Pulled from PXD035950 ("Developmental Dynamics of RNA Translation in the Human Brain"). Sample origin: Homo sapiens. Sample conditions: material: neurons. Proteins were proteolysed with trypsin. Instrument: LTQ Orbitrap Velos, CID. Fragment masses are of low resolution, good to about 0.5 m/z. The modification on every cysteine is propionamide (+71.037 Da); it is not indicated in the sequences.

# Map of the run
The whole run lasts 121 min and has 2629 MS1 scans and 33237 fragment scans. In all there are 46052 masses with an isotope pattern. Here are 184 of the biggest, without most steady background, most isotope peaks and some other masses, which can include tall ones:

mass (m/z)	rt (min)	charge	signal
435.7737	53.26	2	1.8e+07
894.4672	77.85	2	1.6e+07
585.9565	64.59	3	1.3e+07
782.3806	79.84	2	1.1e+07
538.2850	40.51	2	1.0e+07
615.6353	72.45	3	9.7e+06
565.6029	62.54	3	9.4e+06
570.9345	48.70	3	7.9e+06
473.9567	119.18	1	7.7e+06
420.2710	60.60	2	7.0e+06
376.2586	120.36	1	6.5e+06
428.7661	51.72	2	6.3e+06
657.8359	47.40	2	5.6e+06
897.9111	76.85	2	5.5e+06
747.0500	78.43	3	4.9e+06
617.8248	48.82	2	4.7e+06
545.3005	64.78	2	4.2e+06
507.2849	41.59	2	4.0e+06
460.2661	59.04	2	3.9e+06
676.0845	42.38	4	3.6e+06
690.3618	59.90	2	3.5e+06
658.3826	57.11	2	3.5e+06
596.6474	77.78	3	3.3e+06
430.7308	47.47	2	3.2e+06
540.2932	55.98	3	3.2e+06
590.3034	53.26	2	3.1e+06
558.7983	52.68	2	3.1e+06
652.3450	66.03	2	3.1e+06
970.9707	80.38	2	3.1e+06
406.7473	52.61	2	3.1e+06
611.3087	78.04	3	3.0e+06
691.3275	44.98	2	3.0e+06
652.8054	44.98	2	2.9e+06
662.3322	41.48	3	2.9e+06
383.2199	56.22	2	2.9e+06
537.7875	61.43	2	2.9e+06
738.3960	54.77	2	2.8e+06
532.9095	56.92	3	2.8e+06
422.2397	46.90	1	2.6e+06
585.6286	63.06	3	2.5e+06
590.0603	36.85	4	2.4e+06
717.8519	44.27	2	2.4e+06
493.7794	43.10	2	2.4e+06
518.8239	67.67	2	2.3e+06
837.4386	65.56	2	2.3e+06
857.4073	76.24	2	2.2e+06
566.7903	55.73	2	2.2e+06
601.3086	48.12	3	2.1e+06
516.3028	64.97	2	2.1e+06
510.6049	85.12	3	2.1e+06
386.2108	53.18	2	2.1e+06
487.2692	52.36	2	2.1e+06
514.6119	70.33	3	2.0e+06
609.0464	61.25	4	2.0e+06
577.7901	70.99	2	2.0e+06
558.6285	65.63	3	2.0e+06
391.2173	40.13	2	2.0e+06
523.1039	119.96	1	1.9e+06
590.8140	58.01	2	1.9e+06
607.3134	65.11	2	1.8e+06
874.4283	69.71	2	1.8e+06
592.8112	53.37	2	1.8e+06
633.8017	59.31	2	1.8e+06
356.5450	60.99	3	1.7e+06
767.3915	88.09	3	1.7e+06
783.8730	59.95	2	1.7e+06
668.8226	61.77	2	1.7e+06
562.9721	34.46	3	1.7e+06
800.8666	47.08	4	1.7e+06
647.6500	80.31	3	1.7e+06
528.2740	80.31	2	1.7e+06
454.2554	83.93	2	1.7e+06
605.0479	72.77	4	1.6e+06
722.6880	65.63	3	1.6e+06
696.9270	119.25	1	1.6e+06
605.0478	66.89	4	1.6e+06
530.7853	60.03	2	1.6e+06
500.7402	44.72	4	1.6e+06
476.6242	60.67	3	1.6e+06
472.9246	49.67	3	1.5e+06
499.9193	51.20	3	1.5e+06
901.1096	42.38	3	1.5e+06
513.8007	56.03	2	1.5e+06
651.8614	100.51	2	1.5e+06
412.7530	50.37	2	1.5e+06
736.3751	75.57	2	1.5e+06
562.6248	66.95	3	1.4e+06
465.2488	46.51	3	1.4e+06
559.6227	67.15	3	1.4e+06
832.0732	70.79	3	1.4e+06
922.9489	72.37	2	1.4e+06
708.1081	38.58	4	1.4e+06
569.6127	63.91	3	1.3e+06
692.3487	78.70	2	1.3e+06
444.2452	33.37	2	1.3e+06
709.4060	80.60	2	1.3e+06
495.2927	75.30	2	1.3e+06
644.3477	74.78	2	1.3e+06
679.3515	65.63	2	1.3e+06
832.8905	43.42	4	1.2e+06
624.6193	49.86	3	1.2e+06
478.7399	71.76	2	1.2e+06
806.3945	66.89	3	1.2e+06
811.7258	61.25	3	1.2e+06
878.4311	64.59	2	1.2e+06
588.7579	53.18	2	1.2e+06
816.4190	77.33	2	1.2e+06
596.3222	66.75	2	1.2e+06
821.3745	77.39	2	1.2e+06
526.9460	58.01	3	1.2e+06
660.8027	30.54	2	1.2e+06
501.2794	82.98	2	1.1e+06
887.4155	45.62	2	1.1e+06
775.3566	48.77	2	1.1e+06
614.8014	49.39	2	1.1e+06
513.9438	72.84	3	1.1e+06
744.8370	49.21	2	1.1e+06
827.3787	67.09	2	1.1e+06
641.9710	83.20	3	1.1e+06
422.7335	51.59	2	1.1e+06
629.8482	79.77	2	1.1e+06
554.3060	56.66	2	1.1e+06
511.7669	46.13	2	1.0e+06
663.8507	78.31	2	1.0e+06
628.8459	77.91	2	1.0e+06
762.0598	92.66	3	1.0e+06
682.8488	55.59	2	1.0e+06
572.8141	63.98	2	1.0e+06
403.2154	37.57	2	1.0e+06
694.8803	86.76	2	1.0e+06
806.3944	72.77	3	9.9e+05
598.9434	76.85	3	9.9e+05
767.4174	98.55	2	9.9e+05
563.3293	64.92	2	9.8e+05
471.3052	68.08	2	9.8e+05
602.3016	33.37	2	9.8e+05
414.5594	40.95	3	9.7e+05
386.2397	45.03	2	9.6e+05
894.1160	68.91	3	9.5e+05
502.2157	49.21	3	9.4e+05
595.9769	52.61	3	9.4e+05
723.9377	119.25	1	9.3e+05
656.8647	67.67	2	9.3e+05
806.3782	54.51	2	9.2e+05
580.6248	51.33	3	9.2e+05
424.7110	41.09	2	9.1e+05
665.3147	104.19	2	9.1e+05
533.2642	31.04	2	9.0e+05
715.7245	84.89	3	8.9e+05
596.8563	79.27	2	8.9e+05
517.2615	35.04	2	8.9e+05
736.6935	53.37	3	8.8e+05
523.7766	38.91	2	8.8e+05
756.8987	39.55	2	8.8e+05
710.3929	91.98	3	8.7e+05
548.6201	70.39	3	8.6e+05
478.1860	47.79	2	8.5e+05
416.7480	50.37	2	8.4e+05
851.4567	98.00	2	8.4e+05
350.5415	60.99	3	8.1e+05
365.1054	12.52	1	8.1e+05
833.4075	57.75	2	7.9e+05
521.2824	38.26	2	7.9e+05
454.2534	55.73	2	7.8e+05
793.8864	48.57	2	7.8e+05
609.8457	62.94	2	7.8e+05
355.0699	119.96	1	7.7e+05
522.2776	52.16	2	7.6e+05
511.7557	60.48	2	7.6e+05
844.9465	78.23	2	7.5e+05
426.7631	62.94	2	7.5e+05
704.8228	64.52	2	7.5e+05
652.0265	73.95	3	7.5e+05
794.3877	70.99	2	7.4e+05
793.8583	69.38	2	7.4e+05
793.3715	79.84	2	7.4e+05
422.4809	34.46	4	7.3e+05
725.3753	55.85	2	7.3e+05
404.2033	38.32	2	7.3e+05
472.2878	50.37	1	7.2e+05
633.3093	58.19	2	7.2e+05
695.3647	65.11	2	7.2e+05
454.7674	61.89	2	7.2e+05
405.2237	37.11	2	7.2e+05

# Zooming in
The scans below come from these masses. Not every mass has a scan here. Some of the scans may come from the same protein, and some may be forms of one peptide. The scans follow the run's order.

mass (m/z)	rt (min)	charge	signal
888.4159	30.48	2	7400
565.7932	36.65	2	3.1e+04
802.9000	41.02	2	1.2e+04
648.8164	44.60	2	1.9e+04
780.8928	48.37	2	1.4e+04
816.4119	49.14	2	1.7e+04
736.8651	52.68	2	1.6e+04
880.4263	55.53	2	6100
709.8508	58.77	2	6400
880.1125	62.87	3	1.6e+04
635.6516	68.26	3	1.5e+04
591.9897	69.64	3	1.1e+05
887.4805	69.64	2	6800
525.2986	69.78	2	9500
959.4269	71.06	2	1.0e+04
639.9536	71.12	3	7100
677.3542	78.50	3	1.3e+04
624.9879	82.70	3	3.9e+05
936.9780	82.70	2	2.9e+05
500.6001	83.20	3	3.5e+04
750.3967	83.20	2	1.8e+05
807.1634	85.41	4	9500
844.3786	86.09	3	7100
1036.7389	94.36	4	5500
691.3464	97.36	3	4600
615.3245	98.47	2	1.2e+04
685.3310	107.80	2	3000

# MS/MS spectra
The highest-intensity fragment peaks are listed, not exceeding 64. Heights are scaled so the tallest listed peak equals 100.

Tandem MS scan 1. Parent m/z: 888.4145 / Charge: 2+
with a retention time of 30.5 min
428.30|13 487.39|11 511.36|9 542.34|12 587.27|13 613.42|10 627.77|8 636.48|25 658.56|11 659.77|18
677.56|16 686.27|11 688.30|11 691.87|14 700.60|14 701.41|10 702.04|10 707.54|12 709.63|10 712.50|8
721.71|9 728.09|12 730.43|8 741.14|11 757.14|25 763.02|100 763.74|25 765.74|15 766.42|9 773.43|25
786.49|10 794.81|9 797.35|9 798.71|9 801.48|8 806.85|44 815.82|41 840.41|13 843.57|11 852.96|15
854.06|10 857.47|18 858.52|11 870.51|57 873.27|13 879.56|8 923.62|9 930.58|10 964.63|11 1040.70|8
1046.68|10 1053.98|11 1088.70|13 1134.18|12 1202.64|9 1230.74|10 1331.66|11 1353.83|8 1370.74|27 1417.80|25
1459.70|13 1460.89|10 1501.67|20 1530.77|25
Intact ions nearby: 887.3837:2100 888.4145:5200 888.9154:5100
Annotation: 428.30 (a4 or y4-NH3), 688.30 (y6), 773.43 (y15 2+), 786.49 (b7), 815.82 (b16 2+), 843.57 (b8), 879.56 (parent-H2O 2+), 930.58 (b9), 1088.70 (b11), 1202.64 (b12), 1331.66 (b13), 1417.80 (y14), 1459.70 (b14), 1460.89 (b14 isotope), 1530.77 (b15)
First choice: VMKPQDSGSSANEQAVQ
Confidence: high
Source protein: Elongin-B (ELOB, Q15370)

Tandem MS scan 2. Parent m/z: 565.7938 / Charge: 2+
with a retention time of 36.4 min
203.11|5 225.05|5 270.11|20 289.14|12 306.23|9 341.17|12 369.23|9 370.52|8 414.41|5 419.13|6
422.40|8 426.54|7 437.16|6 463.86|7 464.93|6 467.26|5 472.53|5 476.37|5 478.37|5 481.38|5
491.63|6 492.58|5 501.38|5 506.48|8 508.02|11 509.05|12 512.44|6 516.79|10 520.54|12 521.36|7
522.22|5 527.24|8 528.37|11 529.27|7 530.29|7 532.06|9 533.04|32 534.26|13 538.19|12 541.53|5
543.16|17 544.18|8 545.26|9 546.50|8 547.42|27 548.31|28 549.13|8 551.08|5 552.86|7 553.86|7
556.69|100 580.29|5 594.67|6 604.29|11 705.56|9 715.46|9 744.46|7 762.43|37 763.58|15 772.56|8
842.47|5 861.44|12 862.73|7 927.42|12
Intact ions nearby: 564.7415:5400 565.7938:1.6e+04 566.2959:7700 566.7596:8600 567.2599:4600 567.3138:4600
Annotation: 270.11 (b3), 289.14 (y2), 341.17 (a4), 369.23 (b4), 527.24 (b6), 533.04 (y4), 556.69 (parent-H2O 2+), 580.29 (b7-H2O), 604.29 (y5), 705.56 (y6), 744.46 (y7-H2O), 762.43 (y7), 763.58 (y7 isotope), 842.47 (b9), 861.44 (y8)
First choice: IGVVGTAEDNR
Confidence: high
Source protein: D-dopachrome decarboxylase (DDT, P30046) (or a close relative)

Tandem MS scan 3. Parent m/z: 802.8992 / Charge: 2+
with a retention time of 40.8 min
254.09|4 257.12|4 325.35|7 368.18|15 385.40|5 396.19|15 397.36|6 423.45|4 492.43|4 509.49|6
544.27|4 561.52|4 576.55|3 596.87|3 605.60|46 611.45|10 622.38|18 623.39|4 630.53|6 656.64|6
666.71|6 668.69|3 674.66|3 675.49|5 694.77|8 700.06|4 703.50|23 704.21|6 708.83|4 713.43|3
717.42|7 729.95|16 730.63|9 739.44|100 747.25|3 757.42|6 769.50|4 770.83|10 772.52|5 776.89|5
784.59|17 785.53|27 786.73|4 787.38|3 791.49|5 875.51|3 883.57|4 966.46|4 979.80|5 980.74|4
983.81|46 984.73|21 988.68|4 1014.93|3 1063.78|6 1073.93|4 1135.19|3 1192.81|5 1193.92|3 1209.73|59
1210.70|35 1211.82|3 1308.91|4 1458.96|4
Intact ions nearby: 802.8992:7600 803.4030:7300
Annotation: 257.12 (y2-H2O), 368.18 (a5), 385.40 (y3-H2O), 396.19 (b5), 492.43 (y8 2+), 605.60 (y10 2+), 622.38 (b7), 623.39 (b7 isotope), 694.77 (y12-H2O 2+), 703.50 (y12 2+), 729.95 (b14 2+ or y13-H2O 2+), 772.52 (y6-NH3), 966.46 (y8-NH3), 983.81 (y8), 984.73 (y8 isotope), 1209.73 (y10), 1210.70 (y10 isotope), 1308.91 (y11)
First choice: AGAPVPEPPKEEQQQ
Confidence: medium
Source protein: Band 4.1-like protein 3 (EPB41L3, Q9Y2J2), if the peptide is right

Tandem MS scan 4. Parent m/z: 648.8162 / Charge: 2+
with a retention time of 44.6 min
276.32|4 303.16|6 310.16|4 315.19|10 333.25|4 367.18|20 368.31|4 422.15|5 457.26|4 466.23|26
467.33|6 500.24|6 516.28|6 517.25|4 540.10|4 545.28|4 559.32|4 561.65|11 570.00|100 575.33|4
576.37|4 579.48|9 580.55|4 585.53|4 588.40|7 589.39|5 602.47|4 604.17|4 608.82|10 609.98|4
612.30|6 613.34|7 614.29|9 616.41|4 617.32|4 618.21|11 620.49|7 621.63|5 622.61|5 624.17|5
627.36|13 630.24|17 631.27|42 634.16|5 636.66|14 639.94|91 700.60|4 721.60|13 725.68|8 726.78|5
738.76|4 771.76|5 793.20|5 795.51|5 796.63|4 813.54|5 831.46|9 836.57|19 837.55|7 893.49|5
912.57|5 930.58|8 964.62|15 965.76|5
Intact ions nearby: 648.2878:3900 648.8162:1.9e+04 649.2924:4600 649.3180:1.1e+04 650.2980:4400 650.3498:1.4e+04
Annotation: 315.19 (b3-H2O), 333.25 (b3), 367.18 (y3), 368.31 (y3 isotope), 466.23 (y4), 467.33 (y4 isotope), 559.32 (b5-NH3), 570.00 (y10 2+), 576.37 (b5), 579.48 (y5), 580.55 (y5 isotope), 630.24 (b6-NH3), 639.94 (parent-H2O 2+), 721.60 (y7), 813.54 (b8-H2O), 831.46 (b8), 836.57 (y8), 837.55 (y8 isotope), 912.57 (b9-H2O), 930.58 (b9), 964.62 (y9), 965.76 (y9 isotope)
First choice: GTCQDAAIVGYK
Confidence: high
Source protein: Profilin-1 (PFN1, P07737)

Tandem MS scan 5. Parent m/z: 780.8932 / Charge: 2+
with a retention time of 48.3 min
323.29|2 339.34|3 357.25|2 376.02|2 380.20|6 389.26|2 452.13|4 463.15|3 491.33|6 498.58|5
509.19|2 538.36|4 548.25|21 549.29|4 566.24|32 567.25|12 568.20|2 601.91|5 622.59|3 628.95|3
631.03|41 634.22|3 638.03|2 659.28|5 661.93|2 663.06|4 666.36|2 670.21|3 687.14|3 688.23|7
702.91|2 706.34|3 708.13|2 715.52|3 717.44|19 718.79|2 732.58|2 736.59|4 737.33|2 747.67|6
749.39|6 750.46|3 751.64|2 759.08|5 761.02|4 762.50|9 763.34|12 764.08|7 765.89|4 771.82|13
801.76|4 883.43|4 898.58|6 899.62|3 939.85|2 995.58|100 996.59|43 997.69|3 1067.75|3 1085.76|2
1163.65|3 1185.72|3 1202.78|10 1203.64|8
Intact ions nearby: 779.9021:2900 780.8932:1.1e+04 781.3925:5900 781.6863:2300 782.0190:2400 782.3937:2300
Annotation: 380.20 (b5-H2O), 538.36 (a7), 548.25 (b7-H2O), 549.29 (b7-H2O isotope), 566.24 (b7), 567.25 (b7 isotope), 631.03 (y12 2+), 771.82 (parent-H2O 2+), 898.58 (y8), 899.62 (y8 isotope), 995.58 (y9), 996.59 (y9 isotope), 1163.65 (y11), 1185.72 (b13)
First choice: GEGGPPAPPPNLTSNR
Confidence: high
Source protein: Vesicle-associated membrane protein 2 (VAMP2, P63027)

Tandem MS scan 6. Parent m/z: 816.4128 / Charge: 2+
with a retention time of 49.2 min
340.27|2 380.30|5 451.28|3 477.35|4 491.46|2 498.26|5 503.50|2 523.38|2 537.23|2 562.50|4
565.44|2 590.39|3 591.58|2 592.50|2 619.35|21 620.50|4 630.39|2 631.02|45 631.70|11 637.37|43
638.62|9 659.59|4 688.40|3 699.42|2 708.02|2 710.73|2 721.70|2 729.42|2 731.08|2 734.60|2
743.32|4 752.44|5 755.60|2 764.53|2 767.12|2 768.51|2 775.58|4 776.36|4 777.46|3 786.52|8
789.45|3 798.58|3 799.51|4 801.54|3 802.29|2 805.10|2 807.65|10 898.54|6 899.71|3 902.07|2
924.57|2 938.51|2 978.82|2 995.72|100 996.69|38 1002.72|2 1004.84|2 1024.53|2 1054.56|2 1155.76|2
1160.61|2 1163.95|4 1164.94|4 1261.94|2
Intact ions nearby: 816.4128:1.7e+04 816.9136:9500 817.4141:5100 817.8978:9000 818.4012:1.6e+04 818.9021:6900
Compared with scan 5, this peptide measures about 71.04 Da heavier. Shared peaks include scan 5's y8, y9 and y12 2+. Shifted by that mass: that scan's b7 to 637.37 (b8 here).
Annotation: 451.28 (b6-H2O), 477.35 (y4), 590.39 (y5), 619.35 (b8-H2O), 620.50 (b8-H2O isotope), 631.02 (y12 2+), 637.37 (b8), 659.59 (y13 2+), 752.44 (y15 2+), 801.54 (y7), 807.65 (parent-H2O 2+), 898.54 (y8), 899.71 (y8 isotope), 995.72 (y9), 996.69 (y9 isotope), 1024.53 (b12-H2O)
First choice: AGEGGPPAPPPNLTSNR
Confidence: high
Source protein: Vesicle-associated membrane protein 2 (VAMP2, P63027)

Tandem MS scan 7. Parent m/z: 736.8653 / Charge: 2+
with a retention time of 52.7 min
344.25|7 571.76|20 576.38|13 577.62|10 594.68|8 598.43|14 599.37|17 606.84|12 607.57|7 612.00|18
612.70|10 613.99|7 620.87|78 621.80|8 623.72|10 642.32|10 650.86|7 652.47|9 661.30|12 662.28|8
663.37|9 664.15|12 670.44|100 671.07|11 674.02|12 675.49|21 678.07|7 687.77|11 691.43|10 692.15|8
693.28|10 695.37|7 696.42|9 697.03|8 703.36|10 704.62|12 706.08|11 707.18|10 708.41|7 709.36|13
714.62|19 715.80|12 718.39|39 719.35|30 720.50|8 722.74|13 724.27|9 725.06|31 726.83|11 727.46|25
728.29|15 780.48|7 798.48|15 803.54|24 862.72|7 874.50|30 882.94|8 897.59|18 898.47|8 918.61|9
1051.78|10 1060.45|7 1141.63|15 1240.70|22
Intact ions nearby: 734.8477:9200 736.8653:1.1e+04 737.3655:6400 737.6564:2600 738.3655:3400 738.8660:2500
Annotation: 576.38 (y5), 599.37 (b5), 652.47 (b6-H2O), 670.44 (b6), 675.49 (y6), 780.48 (b7-H2O), 798.48 (b7), 803.54 (y7), 874.50 (y8), 897.59 (b8), 898.47 (b8 isotope), 1141.63 (b10), 1240.70 (b11)
First choice: LQQTQAQVDEVVD
Confidence: high
Source protein: Vesicle-associated membrane protein 2 (VAMP2, P63027)

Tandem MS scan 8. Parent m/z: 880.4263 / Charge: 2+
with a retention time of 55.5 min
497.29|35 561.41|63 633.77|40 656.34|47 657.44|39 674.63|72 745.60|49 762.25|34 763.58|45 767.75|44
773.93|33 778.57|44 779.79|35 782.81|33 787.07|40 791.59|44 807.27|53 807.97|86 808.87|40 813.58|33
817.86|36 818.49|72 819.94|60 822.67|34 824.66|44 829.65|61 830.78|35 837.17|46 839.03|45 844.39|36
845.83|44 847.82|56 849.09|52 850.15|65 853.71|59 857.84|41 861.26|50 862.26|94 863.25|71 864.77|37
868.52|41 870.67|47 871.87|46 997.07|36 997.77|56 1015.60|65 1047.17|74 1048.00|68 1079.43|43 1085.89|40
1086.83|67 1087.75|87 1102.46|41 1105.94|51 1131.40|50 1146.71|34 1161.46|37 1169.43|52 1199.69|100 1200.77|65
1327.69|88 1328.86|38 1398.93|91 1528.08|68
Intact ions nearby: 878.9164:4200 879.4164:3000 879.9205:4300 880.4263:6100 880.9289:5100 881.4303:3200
Annotation: 561.41 (y6), 674.63 (y7), 745.60 (y8), 829.65 (b7), 830.78 (b7 isotope), 1015.60 (b9), 1086.83 (b10), 1087.75 (y11), 1199.69 (b11), 1200.77 (b11 isotope), 1327.69 (b12), 1328.86 (b12 isotope), 1398.93 (b13)
First choice: LSELDDRADALQAGASQ
Confidence: high
Source protein: Vesicle-associated membrane protein 2 (VAMP2, P63027) (or a close relative)

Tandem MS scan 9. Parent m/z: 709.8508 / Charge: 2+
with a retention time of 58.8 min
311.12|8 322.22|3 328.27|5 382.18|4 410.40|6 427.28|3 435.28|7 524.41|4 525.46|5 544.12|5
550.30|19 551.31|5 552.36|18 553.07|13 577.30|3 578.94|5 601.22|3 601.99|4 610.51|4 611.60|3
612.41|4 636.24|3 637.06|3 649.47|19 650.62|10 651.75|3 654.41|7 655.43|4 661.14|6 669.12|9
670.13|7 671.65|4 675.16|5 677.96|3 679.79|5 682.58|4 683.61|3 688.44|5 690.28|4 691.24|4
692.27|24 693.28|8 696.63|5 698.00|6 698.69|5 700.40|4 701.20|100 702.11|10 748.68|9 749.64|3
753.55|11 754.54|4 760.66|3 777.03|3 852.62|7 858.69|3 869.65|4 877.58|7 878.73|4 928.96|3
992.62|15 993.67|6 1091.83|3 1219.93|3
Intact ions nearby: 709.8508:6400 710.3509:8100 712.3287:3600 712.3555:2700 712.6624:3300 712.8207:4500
Annotation: 322.22 (y2), 328.27 (b3), 410.40 (b4-NH3), 427.28 (b4), 435.28 (y3), 524.41 (b5-H2O), 525.46 (b5-NH3), 550.30 (y4), 551.31 (y4 isotope), 649.47 (y5), 650.62 (y5 isotope), 654.41 (b6-NH3), 655.43 (b6-NH3 isotope), 701.20 (parent-H2O 2+), 748.68 (y6), 749.64 (y6 isotope), 753.55 (b7-NH3), 754.54 (b7-NH3 isotope), 852.62 (b8-NH3), 869.65 (b8), 877.58 (y7), 878.73 (y7 isotope), 992.62 (y8), 993.67 (y8 isotope)
First choice: QAQVDEVVDIM[Oxidation]R
Confidence: high
Source protein: Vesicle-associated membrane protein 2 (VAMP2, P63027)

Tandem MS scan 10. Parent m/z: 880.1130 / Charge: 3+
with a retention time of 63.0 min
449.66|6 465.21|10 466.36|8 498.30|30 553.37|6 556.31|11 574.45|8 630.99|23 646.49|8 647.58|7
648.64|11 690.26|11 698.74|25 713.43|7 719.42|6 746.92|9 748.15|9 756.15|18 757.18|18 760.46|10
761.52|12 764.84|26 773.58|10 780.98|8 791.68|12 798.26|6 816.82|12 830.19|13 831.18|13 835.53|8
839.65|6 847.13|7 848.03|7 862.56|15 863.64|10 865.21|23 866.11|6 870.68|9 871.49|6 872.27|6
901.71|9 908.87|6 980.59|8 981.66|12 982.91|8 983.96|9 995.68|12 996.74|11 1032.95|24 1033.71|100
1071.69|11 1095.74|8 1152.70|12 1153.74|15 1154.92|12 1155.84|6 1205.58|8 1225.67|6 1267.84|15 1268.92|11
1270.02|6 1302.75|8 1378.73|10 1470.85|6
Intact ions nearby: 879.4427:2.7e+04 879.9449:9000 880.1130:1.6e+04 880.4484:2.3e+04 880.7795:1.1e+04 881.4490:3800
Annotation: 449.66 (y8 2+), 498.30 (y9 2+), 556.31 (b7-H2O), 574.45 (b7), 630.99 (y12 2+), 690.26 (b17 2+), 780.98 (y16 2+), 816.82 (y17 2+), 839.65 (b10), 865.21 (y18 2+), 995.68 (y9), 1032.95 (y22 2+), 1378.73 (b17)
First choice: SATAATAPPAAPAGEGGPPAPPPNLTSNR
Confidence: fairly high
Source protein: Vesicle-associated membrane protein 2 (VAMP2, P63027)

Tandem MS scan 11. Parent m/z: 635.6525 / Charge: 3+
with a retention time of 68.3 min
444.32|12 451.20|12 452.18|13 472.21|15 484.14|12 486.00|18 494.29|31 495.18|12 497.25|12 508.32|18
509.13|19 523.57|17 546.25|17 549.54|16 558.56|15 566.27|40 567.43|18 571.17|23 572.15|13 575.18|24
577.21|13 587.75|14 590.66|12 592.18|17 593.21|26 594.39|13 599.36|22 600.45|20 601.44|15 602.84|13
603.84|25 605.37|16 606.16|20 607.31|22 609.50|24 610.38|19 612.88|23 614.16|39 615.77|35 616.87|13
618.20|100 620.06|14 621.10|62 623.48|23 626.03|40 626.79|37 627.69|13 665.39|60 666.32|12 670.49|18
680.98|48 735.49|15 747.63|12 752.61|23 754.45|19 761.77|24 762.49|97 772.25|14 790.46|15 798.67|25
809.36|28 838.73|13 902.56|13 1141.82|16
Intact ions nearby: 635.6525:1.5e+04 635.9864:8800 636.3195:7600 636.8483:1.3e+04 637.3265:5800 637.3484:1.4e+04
Annotation: 451.20 (y3), 566.27 (y4), 567.43 (y4 isotope), 599.36 (b5), 618.20 (y10 2+), 621.10 (b11 2+), 665.39 (y5), 666.32 (y5 isotope), 670.49 (b12 2+ or b6)
First choice: LQQTQAQVDEVVDIM[Dioxidation]R
Confidence: low
Source protein: Vesicle-associated membrane protein 2 (VAMP2, P63027), if the peptide is right

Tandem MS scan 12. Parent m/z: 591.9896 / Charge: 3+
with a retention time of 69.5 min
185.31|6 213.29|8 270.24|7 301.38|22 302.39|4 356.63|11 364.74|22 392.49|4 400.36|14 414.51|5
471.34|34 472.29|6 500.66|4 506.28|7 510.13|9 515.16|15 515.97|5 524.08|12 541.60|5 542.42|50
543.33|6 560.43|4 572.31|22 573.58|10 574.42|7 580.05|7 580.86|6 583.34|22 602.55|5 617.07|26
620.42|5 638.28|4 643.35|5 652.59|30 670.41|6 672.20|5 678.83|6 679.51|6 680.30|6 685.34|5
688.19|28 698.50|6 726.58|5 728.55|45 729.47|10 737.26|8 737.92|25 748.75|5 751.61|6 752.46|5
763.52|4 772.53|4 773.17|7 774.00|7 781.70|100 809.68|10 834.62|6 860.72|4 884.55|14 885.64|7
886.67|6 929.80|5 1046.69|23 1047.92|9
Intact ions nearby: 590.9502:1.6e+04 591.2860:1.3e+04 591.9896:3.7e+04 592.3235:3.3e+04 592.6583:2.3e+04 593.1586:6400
Annotation: 185.31 (a2), 213.29 (b2), 270.24 (b3), 301.38 (y3), 364.74 (y7 2+), 400.36 (y4), 414.51 (y8 2+), 471.34 (y5), 472.29 (y5 isotope), 524.08 (b10 2+), 542.42 (y6), 543.33 (y6 isotope), 617.07 (b11 2+), 652.59 (b12 2+), 688.19 (b13 2+), 728.55 (y7), 729.47 (y7 isotope), 763.52 (b7), 781.70 (y15 2+), 1046.69 (b10)
First choice: IVGYKDSPSVWAAVPGK
Confidence: high
Source protein: Profilin-1 (PFN1, P07737)

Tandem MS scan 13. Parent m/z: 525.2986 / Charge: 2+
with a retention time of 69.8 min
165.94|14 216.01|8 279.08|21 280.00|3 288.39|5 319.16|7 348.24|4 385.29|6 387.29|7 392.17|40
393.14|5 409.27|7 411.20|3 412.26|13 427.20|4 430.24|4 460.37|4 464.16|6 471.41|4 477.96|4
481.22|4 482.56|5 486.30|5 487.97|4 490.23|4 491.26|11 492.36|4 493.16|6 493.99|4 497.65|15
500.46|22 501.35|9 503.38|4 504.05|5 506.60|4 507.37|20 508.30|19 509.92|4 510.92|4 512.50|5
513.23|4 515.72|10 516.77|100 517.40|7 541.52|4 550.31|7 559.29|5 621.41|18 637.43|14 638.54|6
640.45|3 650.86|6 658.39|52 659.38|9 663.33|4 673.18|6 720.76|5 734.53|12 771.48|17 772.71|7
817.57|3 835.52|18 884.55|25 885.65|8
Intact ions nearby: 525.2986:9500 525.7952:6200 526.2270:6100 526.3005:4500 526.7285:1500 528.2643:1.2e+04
Annotation: 165.94 (y1), 279.08 (y2), 392.17 (y3), 393.14 (y3 isotope), 491.26 (y4), 492.36 (y4 isotope), 559.29 (b5), 658.39 (b6), 659.38 (b6 isotope), 771.48 (b7), 884.55 (b8), 885.65 (b8 isotope)
First choice: TDKTLVLLM[Oxidation]
Confidence: fairly high
Source protein: Profilin-1 (PFN1, P07737)

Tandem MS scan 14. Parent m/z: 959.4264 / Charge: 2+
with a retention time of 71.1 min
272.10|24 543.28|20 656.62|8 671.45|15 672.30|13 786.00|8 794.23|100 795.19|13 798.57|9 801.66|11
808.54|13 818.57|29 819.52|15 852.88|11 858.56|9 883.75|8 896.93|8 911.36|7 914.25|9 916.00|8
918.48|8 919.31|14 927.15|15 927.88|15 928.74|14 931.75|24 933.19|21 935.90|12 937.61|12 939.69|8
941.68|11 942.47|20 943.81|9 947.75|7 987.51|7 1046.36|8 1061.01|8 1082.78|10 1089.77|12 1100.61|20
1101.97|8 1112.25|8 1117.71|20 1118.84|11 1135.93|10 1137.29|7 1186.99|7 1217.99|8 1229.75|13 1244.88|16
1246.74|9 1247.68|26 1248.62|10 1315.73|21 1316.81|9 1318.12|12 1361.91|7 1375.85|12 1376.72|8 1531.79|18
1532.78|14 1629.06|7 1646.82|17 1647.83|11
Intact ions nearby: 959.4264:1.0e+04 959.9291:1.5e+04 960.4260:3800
Annotation: 272.10 (y2), 543.28 (y5), 671.45 (y6), 794.23 (y14 2+), 801.66 (b7 or y7-NH3), 818.57 (y7), 819.52 (y7 isotope), 858.56 (b8 or y15 2+), 931.75 (y8), 987.51 (b9), 1100.61 (b10), 1117.71 (y10), 1118.84 (y10 isotope), 1229.75 (y11-NH3 or b11-H2O), 1246.74 (y11), 1247.68 (b11), 1248.62 (b11 isotope), 1361.91 (y12), 1375.85 (b12), 1376.72 (b12 isotope), 1531.79 (b14), 1532.78 (b14 isotope), 1646.82 (b15), 1647.83 (b15 isotope)
First choice: N[Deamidated]SEPQDEGELFQGVDPR
Confidence: fairly high
Alternatives: NSEPQ[Deamidated]DEGELFQGVDPR (very low)
The fragments leave the site open.
Source protein: Neurosecretory protein VGF (VGF, O15240)

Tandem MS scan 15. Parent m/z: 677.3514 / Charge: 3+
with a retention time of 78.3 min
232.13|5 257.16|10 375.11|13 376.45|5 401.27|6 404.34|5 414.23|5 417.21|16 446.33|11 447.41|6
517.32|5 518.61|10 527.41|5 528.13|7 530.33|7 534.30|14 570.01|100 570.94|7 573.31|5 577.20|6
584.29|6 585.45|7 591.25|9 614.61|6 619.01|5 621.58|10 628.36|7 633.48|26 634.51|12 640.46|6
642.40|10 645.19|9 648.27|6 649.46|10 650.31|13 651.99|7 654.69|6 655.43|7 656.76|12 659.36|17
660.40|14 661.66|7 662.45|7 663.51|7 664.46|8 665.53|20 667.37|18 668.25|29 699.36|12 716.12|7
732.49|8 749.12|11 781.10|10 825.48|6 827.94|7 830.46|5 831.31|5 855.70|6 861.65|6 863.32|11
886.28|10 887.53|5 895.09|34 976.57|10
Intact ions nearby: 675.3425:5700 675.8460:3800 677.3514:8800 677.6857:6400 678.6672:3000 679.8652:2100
Annotation: 401.27 (y3-H2O), 517.32 (y4-NH3), 527.41 (b4), 534.30 (y4), 585.45 (b10 2+), 628.36 (b5), 633.48 (y5), 634.51 (y5 isotope), 650.31 (b11 2+), 699.36 (b12 2+), 732.49 (y6), 749.12 (b13 2+), 861.65 (y7), 863.32 (b15 2+), 976.57 (y8)
First choice: RLQQ[Deamidated]TQAQVDEVVDIMR
Confidence: low
Alternatives: RLQ[Deamidated]QTQAQVDEVVDIMR (low)
The fragments leave the site open.
Source protein: Vesicle-associated membrane protein 2 (VAMP2, P63027)

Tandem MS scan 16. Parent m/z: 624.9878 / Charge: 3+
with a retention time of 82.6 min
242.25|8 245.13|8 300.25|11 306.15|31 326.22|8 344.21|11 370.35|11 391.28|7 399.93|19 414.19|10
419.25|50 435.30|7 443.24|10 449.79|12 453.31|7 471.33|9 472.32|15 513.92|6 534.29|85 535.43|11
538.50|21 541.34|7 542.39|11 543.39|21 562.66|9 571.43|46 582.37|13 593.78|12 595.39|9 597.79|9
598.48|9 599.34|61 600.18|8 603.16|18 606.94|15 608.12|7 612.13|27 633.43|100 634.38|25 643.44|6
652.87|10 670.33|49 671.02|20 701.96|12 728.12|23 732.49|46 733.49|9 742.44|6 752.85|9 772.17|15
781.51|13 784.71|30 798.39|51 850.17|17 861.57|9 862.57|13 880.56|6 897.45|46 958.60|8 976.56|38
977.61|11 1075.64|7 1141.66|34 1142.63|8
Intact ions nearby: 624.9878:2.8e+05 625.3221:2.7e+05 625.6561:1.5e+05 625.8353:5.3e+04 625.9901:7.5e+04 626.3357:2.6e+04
Relative to scan 7, this peptide measures about 400.23 Da heavier. Recurring here: scan 7's b5, b7, b8 and b10. Moved by the same mass: that scan's y5 to 976.56 (y8 here), y6 to 1075.64 (y9 here).
Annotation: 242.25 (b2), 306.15 (y2), 370.35 (b3), 399.93 (b7 2+), 419.25 (y3), 443.24 (a4), 453.31 (b4-H2O), 471.33 (b4), 534.29 (y4), 535.43 (y4 isotope), 538.50 (y9 2+), 571.43 (b10 2+), 582.37 (b5-NH3), 599.34 (b5), 600.18 (b5 isotope), 633.43 (y5), 634.38 (y5 isotope), 670.33 (b6 or b12 2+), 701.96 (y12 2+), 728.12 (b13 2+), 732.49 (y6), 733.49 (y6 isotope), 752.85 (y13 2+), 784.71 (b14 2+), 798.39 (b7), 850.17 (b15 2+), 861.57 (y7), 897.45 (b8), 976.56 (y8), 977.61 (y8 isotope), 1075.64 (y9), 1141.66 (b10), 1142.63 (b10 isotope)
First choice: LQQTQAQVDEVVDIMR
Confidence: high
Source protein: Vesicle-associated membrane protein 2 (VAMP2, P63027)

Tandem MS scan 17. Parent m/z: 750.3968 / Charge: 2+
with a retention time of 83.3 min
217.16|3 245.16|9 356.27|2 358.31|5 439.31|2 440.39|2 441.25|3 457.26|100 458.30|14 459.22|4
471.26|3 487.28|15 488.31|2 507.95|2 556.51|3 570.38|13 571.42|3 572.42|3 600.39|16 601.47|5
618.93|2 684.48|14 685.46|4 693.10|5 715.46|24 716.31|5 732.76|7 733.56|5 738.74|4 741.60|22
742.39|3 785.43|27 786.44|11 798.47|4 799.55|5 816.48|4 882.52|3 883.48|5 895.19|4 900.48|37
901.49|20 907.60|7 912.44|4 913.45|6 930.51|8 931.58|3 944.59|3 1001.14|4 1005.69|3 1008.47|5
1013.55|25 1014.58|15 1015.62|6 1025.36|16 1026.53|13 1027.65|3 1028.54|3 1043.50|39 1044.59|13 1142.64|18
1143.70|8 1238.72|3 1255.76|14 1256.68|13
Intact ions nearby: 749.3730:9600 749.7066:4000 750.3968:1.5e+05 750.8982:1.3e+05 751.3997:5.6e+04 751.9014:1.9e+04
Annotation: 217.16 (a2), 245.16 (b2), 358.31 (b3), 439.31 (y4-H2O), 457.26 (y4), 458.30 (y4 isotope), 487.28 (b4), 488.31 (b4 isotope), 570.38 (y5), 571.42 (y5 isotope), 600.39 (b5), 601.47 (b5 isotope), 684.48 (y6), 685.46 (y6 isotope), 715.46 (b6), 716.31 (b6 isotope), 741.60 (parent-H2O 2+), 785.43 (y7), 786.44 (y7 isotope), 798.47 (b7-H2O), 816.48 (b7), 882.52 (y8-H2O), 883.48 (y8-NH3), 900.48 (y8), 901.49 (y8 isotope), 912.44 (b8-H2O), 913.45 (b8-NH3), 930.51 (b8), 931.58 (b8 isotope), 1013.55 (y9), 1014.58 (y9 isotope), 1043.50 (b9), 1044.59 (b9 isotope), 1142.64 (y10), 1143.70 (y10 isotope), 1238.72 (y11-NH3), 1255.76 (y11), 1256.68 (y11 isotope)
First choice: PFLELDTNLPANR
Confidence: high
Source protein: D-dopachrome decarboxylase (DDT, P30046) (or a close relative)

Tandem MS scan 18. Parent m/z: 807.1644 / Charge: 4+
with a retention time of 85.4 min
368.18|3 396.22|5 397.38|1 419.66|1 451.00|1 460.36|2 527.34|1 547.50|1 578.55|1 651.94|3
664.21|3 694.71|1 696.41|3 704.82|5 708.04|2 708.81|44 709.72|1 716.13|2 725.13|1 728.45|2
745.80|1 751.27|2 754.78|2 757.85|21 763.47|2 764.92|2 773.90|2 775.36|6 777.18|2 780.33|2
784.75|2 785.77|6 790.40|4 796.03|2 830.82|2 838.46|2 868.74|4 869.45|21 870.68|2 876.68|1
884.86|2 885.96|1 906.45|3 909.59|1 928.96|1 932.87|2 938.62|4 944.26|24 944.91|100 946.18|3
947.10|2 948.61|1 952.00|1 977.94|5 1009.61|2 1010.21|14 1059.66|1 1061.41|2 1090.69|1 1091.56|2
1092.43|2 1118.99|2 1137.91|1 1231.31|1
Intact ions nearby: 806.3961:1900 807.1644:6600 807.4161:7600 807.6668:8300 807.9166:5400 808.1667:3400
Annotation: 396.22 (b5), 397.38 (b5 isotope), 696.41 (y6), 728.45 (y14 2+), 944.26 (y26 3+ or b10), 1009.61 (y28 3+)
First choice: AGAPVPEPPKEEQQQALEQFAAAAAHSTPVR
Confidence: fairly high
Source protein: Band 4.1-like protein 3 (EPB41L3, Q9Y2J2)

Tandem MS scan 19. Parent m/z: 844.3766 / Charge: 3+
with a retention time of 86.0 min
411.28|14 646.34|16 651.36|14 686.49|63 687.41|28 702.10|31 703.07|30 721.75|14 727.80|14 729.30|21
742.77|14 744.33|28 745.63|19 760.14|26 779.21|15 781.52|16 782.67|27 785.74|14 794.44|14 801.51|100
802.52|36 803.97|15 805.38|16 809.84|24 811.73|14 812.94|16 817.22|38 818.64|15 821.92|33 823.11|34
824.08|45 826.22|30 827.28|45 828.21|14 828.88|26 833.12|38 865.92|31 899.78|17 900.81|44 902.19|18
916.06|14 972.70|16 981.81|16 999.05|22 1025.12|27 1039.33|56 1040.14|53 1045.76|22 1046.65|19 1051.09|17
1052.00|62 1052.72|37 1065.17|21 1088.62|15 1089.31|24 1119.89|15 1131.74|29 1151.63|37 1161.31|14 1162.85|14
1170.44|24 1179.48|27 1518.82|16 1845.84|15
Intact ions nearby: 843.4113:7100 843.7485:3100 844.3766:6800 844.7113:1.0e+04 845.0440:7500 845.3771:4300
Annotation: 686.49 (y6), 687.41 (y6 isotope), 744.33 (b7), 760.14 (b13 2+), 801.51 (y7), 802.52 (y7 isotope), 865.92 (b15 2+), 1179.48 (b21 2+), 1845.84 (b16)
First choice: SGDPEEEEEEEEELVDPLTTVR
Confidence: fairly high
Source protein: Cytochrome b-c1 complex subunit 6, mitochondrial (UQCRH, P07919) (or a close relative)

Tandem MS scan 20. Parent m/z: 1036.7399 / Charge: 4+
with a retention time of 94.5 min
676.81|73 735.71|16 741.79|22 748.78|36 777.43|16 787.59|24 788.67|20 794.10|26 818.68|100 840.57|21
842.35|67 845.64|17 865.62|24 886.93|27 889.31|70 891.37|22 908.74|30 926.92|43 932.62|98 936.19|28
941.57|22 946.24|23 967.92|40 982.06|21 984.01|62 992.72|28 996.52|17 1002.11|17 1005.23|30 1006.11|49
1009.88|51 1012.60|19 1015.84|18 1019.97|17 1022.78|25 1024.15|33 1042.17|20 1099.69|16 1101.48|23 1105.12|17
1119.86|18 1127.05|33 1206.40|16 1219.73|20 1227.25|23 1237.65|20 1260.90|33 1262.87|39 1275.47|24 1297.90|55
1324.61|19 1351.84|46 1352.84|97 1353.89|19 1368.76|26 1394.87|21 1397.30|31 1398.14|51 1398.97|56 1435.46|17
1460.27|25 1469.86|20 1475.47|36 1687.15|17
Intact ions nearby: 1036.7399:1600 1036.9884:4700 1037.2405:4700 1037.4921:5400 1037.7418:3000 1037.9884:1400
Annotation: no ion series assigned
First choice: unidentified

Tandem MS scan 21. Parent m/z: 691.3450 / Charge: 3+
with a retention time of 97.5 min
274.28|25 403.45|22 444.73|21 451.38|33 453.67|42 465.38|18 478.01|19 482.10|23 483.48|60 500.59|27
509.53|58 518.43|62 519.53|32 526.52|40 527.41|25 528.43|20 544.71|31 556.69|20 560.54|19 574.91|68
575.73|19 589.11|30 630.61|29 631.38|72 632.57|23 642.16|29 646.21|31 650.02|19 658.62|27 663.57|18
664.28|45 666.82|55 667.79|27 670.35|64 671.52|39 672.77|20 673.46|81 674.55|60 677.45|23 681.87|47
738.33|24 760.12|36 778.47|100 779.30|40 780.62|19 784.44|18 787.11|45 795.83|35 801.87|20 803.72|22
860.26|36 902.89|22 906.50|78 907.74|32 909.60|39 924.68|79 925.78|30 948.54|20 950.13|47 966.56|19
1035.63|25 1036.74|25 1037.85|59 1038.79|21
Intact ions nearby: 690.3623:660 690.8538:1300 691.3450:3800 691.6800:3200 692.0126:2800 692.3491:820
Annotation: 274.28 (y2), 403.45 (y3), 465.38 (b4-H2O), 483.48 (b4), 518.43 (y8 2+), 574.91 (y9 2+), 631.38 (y5), 632.57 (y5 isotope), 760.12 (y12 2+), 778.47 (y6), 779.30 (y6 isotope), 795.83 (y13 2+), 860.26 (y14 2+), 906.50 (y7), 924.68 (y15 2+ or b8), 1035.63 (y8)
First choice: [Gln->pyro-Glu]-QLEEAKELLEQM[Oxidation]DLEVR
Confidence: high
Source protein: Vesicle transport through interaction with t-SNAREs homolog 1A (VTI1A, Q96AJ9)

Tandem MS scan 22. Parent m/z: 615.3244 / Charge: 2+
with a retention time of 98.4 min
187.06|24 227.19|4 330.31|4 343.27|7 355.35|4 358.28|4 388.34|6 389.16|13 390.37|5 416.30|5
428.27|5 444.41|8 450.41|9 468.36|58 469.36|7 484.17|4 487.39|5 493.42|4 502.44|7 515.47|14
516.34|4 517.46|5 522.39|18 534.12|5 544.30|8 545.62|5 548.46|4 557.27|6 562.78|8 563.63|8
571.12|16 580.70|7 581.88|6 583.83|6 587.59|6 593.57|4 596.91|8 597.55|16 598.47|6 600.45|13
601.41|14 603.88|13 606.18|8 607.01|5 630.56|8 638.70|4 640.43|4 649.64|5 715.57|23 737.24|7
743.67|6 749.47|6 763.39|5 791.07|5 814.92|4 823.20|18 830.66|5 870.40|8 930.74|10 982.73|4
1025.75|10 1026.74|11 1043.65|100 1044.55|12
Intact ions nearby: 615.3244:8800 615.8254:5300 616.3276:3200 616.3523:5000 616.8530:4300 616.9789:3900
Against scan 17, the neutral mass is about 270.14 Da lighter. Recurring here: that scan's b3, b4, b5, b6, b8 and b9. Shifted by that mass: that scan's y4 to 187.06 (y2 here), y7 to 515.47 (y5 here), y8 to 630.56 (y6 here), y9 to 743.67 (y7 here).
Annotation: 187.06 (y2), 227.19 (b2-H2O), 330.31 (a3), 358.28 (b3), 487.39 (b4), 515.47 (y5), 516.34 (y5 isotope), 600.45 (b5), 630.56 (y6), 715.57 (b6), 743.67 (y7), 930.74 (b8), 1025.75 (b9-H2O), 1026.74 (b9-NH3), 1043.65 (b9), 1044.55 (b9 isotope)
First choice: PFLELDTNLPA
Confidence: high
Source protein: D-dopachrome decarboxylase (DDT, P30046) (or a close relative)

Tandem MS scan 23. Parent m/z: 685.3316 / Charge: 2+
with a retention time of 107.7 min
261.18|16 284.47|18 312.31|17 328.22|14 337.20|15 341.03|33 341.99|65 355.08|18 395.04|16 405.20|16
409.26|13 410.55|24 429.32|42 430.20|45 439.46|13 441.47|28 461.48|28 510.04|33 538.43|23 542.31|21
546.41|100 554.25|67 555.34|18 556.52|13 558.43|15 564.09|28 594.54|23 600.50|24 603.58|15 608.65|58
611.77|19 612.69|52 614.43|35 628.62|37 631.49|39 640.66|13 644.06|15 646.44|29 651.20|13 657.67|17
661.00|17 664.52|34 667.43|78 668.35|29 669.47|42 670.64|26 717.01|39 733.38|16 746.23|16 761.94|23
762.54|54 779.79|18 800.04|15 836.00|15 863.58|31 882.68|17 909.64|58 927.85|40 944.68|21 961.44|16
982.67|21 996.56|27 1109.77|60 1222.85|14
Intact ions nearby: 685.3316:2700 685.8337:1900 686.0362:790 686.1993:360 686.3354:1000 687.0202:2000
Annotation: 261.18 (b2 or y2), 461.48 (y4), 608.65 (y5), 762.54 (b7), 909.64 (b8), 996.56 (b9), 1109.77 (y10), 1222.85 (b11)
First choice: LM[Oxidation]DGSEIFSLLE
Confidence: medium
Source protein: Band 4.1-like protein 3 (EPB41L3, Q9Y2J2), if the peptide is right

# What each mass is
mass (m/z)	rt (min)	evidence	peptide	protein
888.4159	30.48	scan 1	VMKPQDSGSSANEQAVQ	ELOB
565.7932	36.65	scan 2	IGVVGTAEDNR	DDT (or a close relative)
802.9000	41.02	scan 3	AGAPVPEPPKEEQQQ (uncertain)	EPB41L3, if the peptide is right
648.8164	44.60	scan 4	GTCQDAAIVGYK	PFN1
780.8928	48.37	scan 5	GEGGPPAPPPNLTSNR	VAMP2
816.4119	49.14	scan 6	AGEGGPPAPPPNLTSNR	VAMP2
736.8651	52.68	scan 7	LQQTQAQVDEVVD	VAMP2
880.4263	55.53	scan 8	LSELDDRADALQAGASQ	VAMP2 (or a close relative)
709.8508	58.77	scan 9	QAQVDEVVDIM[Oxidation]R	VAMP2
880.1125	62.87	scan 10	SATAATAPPAAPAGEGGPPAPPPNLTSNR	VAMP2
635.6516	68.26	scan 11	LQQTQAQVDEVVDIM[Dioxidation]R (only a guess)	VAMP2, if the peptide is right
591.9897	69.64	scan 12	IVGYKDSPSVWAAVPGK	PFN1
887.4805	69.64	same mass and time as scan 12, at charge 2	IVGYKDSPSVWAAVPGK	PFN1
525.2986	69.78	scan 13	TDKTLVLLM[Oxidation]	PFN1
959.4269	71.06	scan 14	N[Deamidated]SEPQDEGELFQGVDPR (site uncertain)	VGF
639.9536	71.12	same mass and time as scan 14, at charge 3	N[Deamidated]SEPQDEGELFQGVDPR (site uncertain)	VGF
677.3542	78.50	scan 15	RLQQ[Deamidated]TQAQVDEVVDIMR (site uncertain)	VAMP2
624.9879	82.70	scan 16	LQQTQAQVDEVVDIMR	VAMP2
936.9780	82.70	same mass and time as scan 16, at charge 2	LQQTQAQVDEVVDIMR	VAMP2
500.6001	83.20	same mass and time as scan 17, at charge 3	PFLELDTNLPANR	DDT (or a close relative)
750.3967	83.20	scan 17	PFLELDTNLPANR	DDT (or a close relative)
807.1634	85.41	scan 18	AGAPVPEPPKEEQQQALEQFAAAAAHSTPVR	EPB41L3
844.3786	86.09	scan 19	SGDPEEEEEEEEELVDPLTTVR	UQCRH (or a close relative)
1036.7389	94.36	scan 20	no label	-
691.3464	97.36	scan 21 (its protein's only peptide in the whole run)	[Gln->pyro-Glu]-QLEEAKELLEQM[Oxidation]DLEVR	VTI1A (rests on one peptide)
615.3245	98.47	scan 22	PFLELDTNLPA	DDT (or a close relative)
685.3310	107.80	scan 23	LM[Oxidation]DGSEIFSLLE (uncertain)	EPB41L3, if the peptide is right

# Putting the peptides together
- Scans 2, 17 and 22: 3 peptides of D-dopachrome decarboxylase (DDT, P30046). These scans cover residues 2-14 and 65-75 of its 118 residues. Each could also come from a close relative.
- Scans 4, 12 and 13: 3 peptides of Profilin-1 (PFN1, P07737). These scans cover residues 15-38 and 106-114 of its 140 residues.
- Scans 5, 6, 7, 8, 9, 10, 15 and 16: 8 peptides of Vesicle-associated membrane protein 2 (VAMP2, P63027). These scans cover residues 2-47 and 60-76 of its 116 residues. 1 of the peptides could also come from a close relative. Scan 11 may belong here too.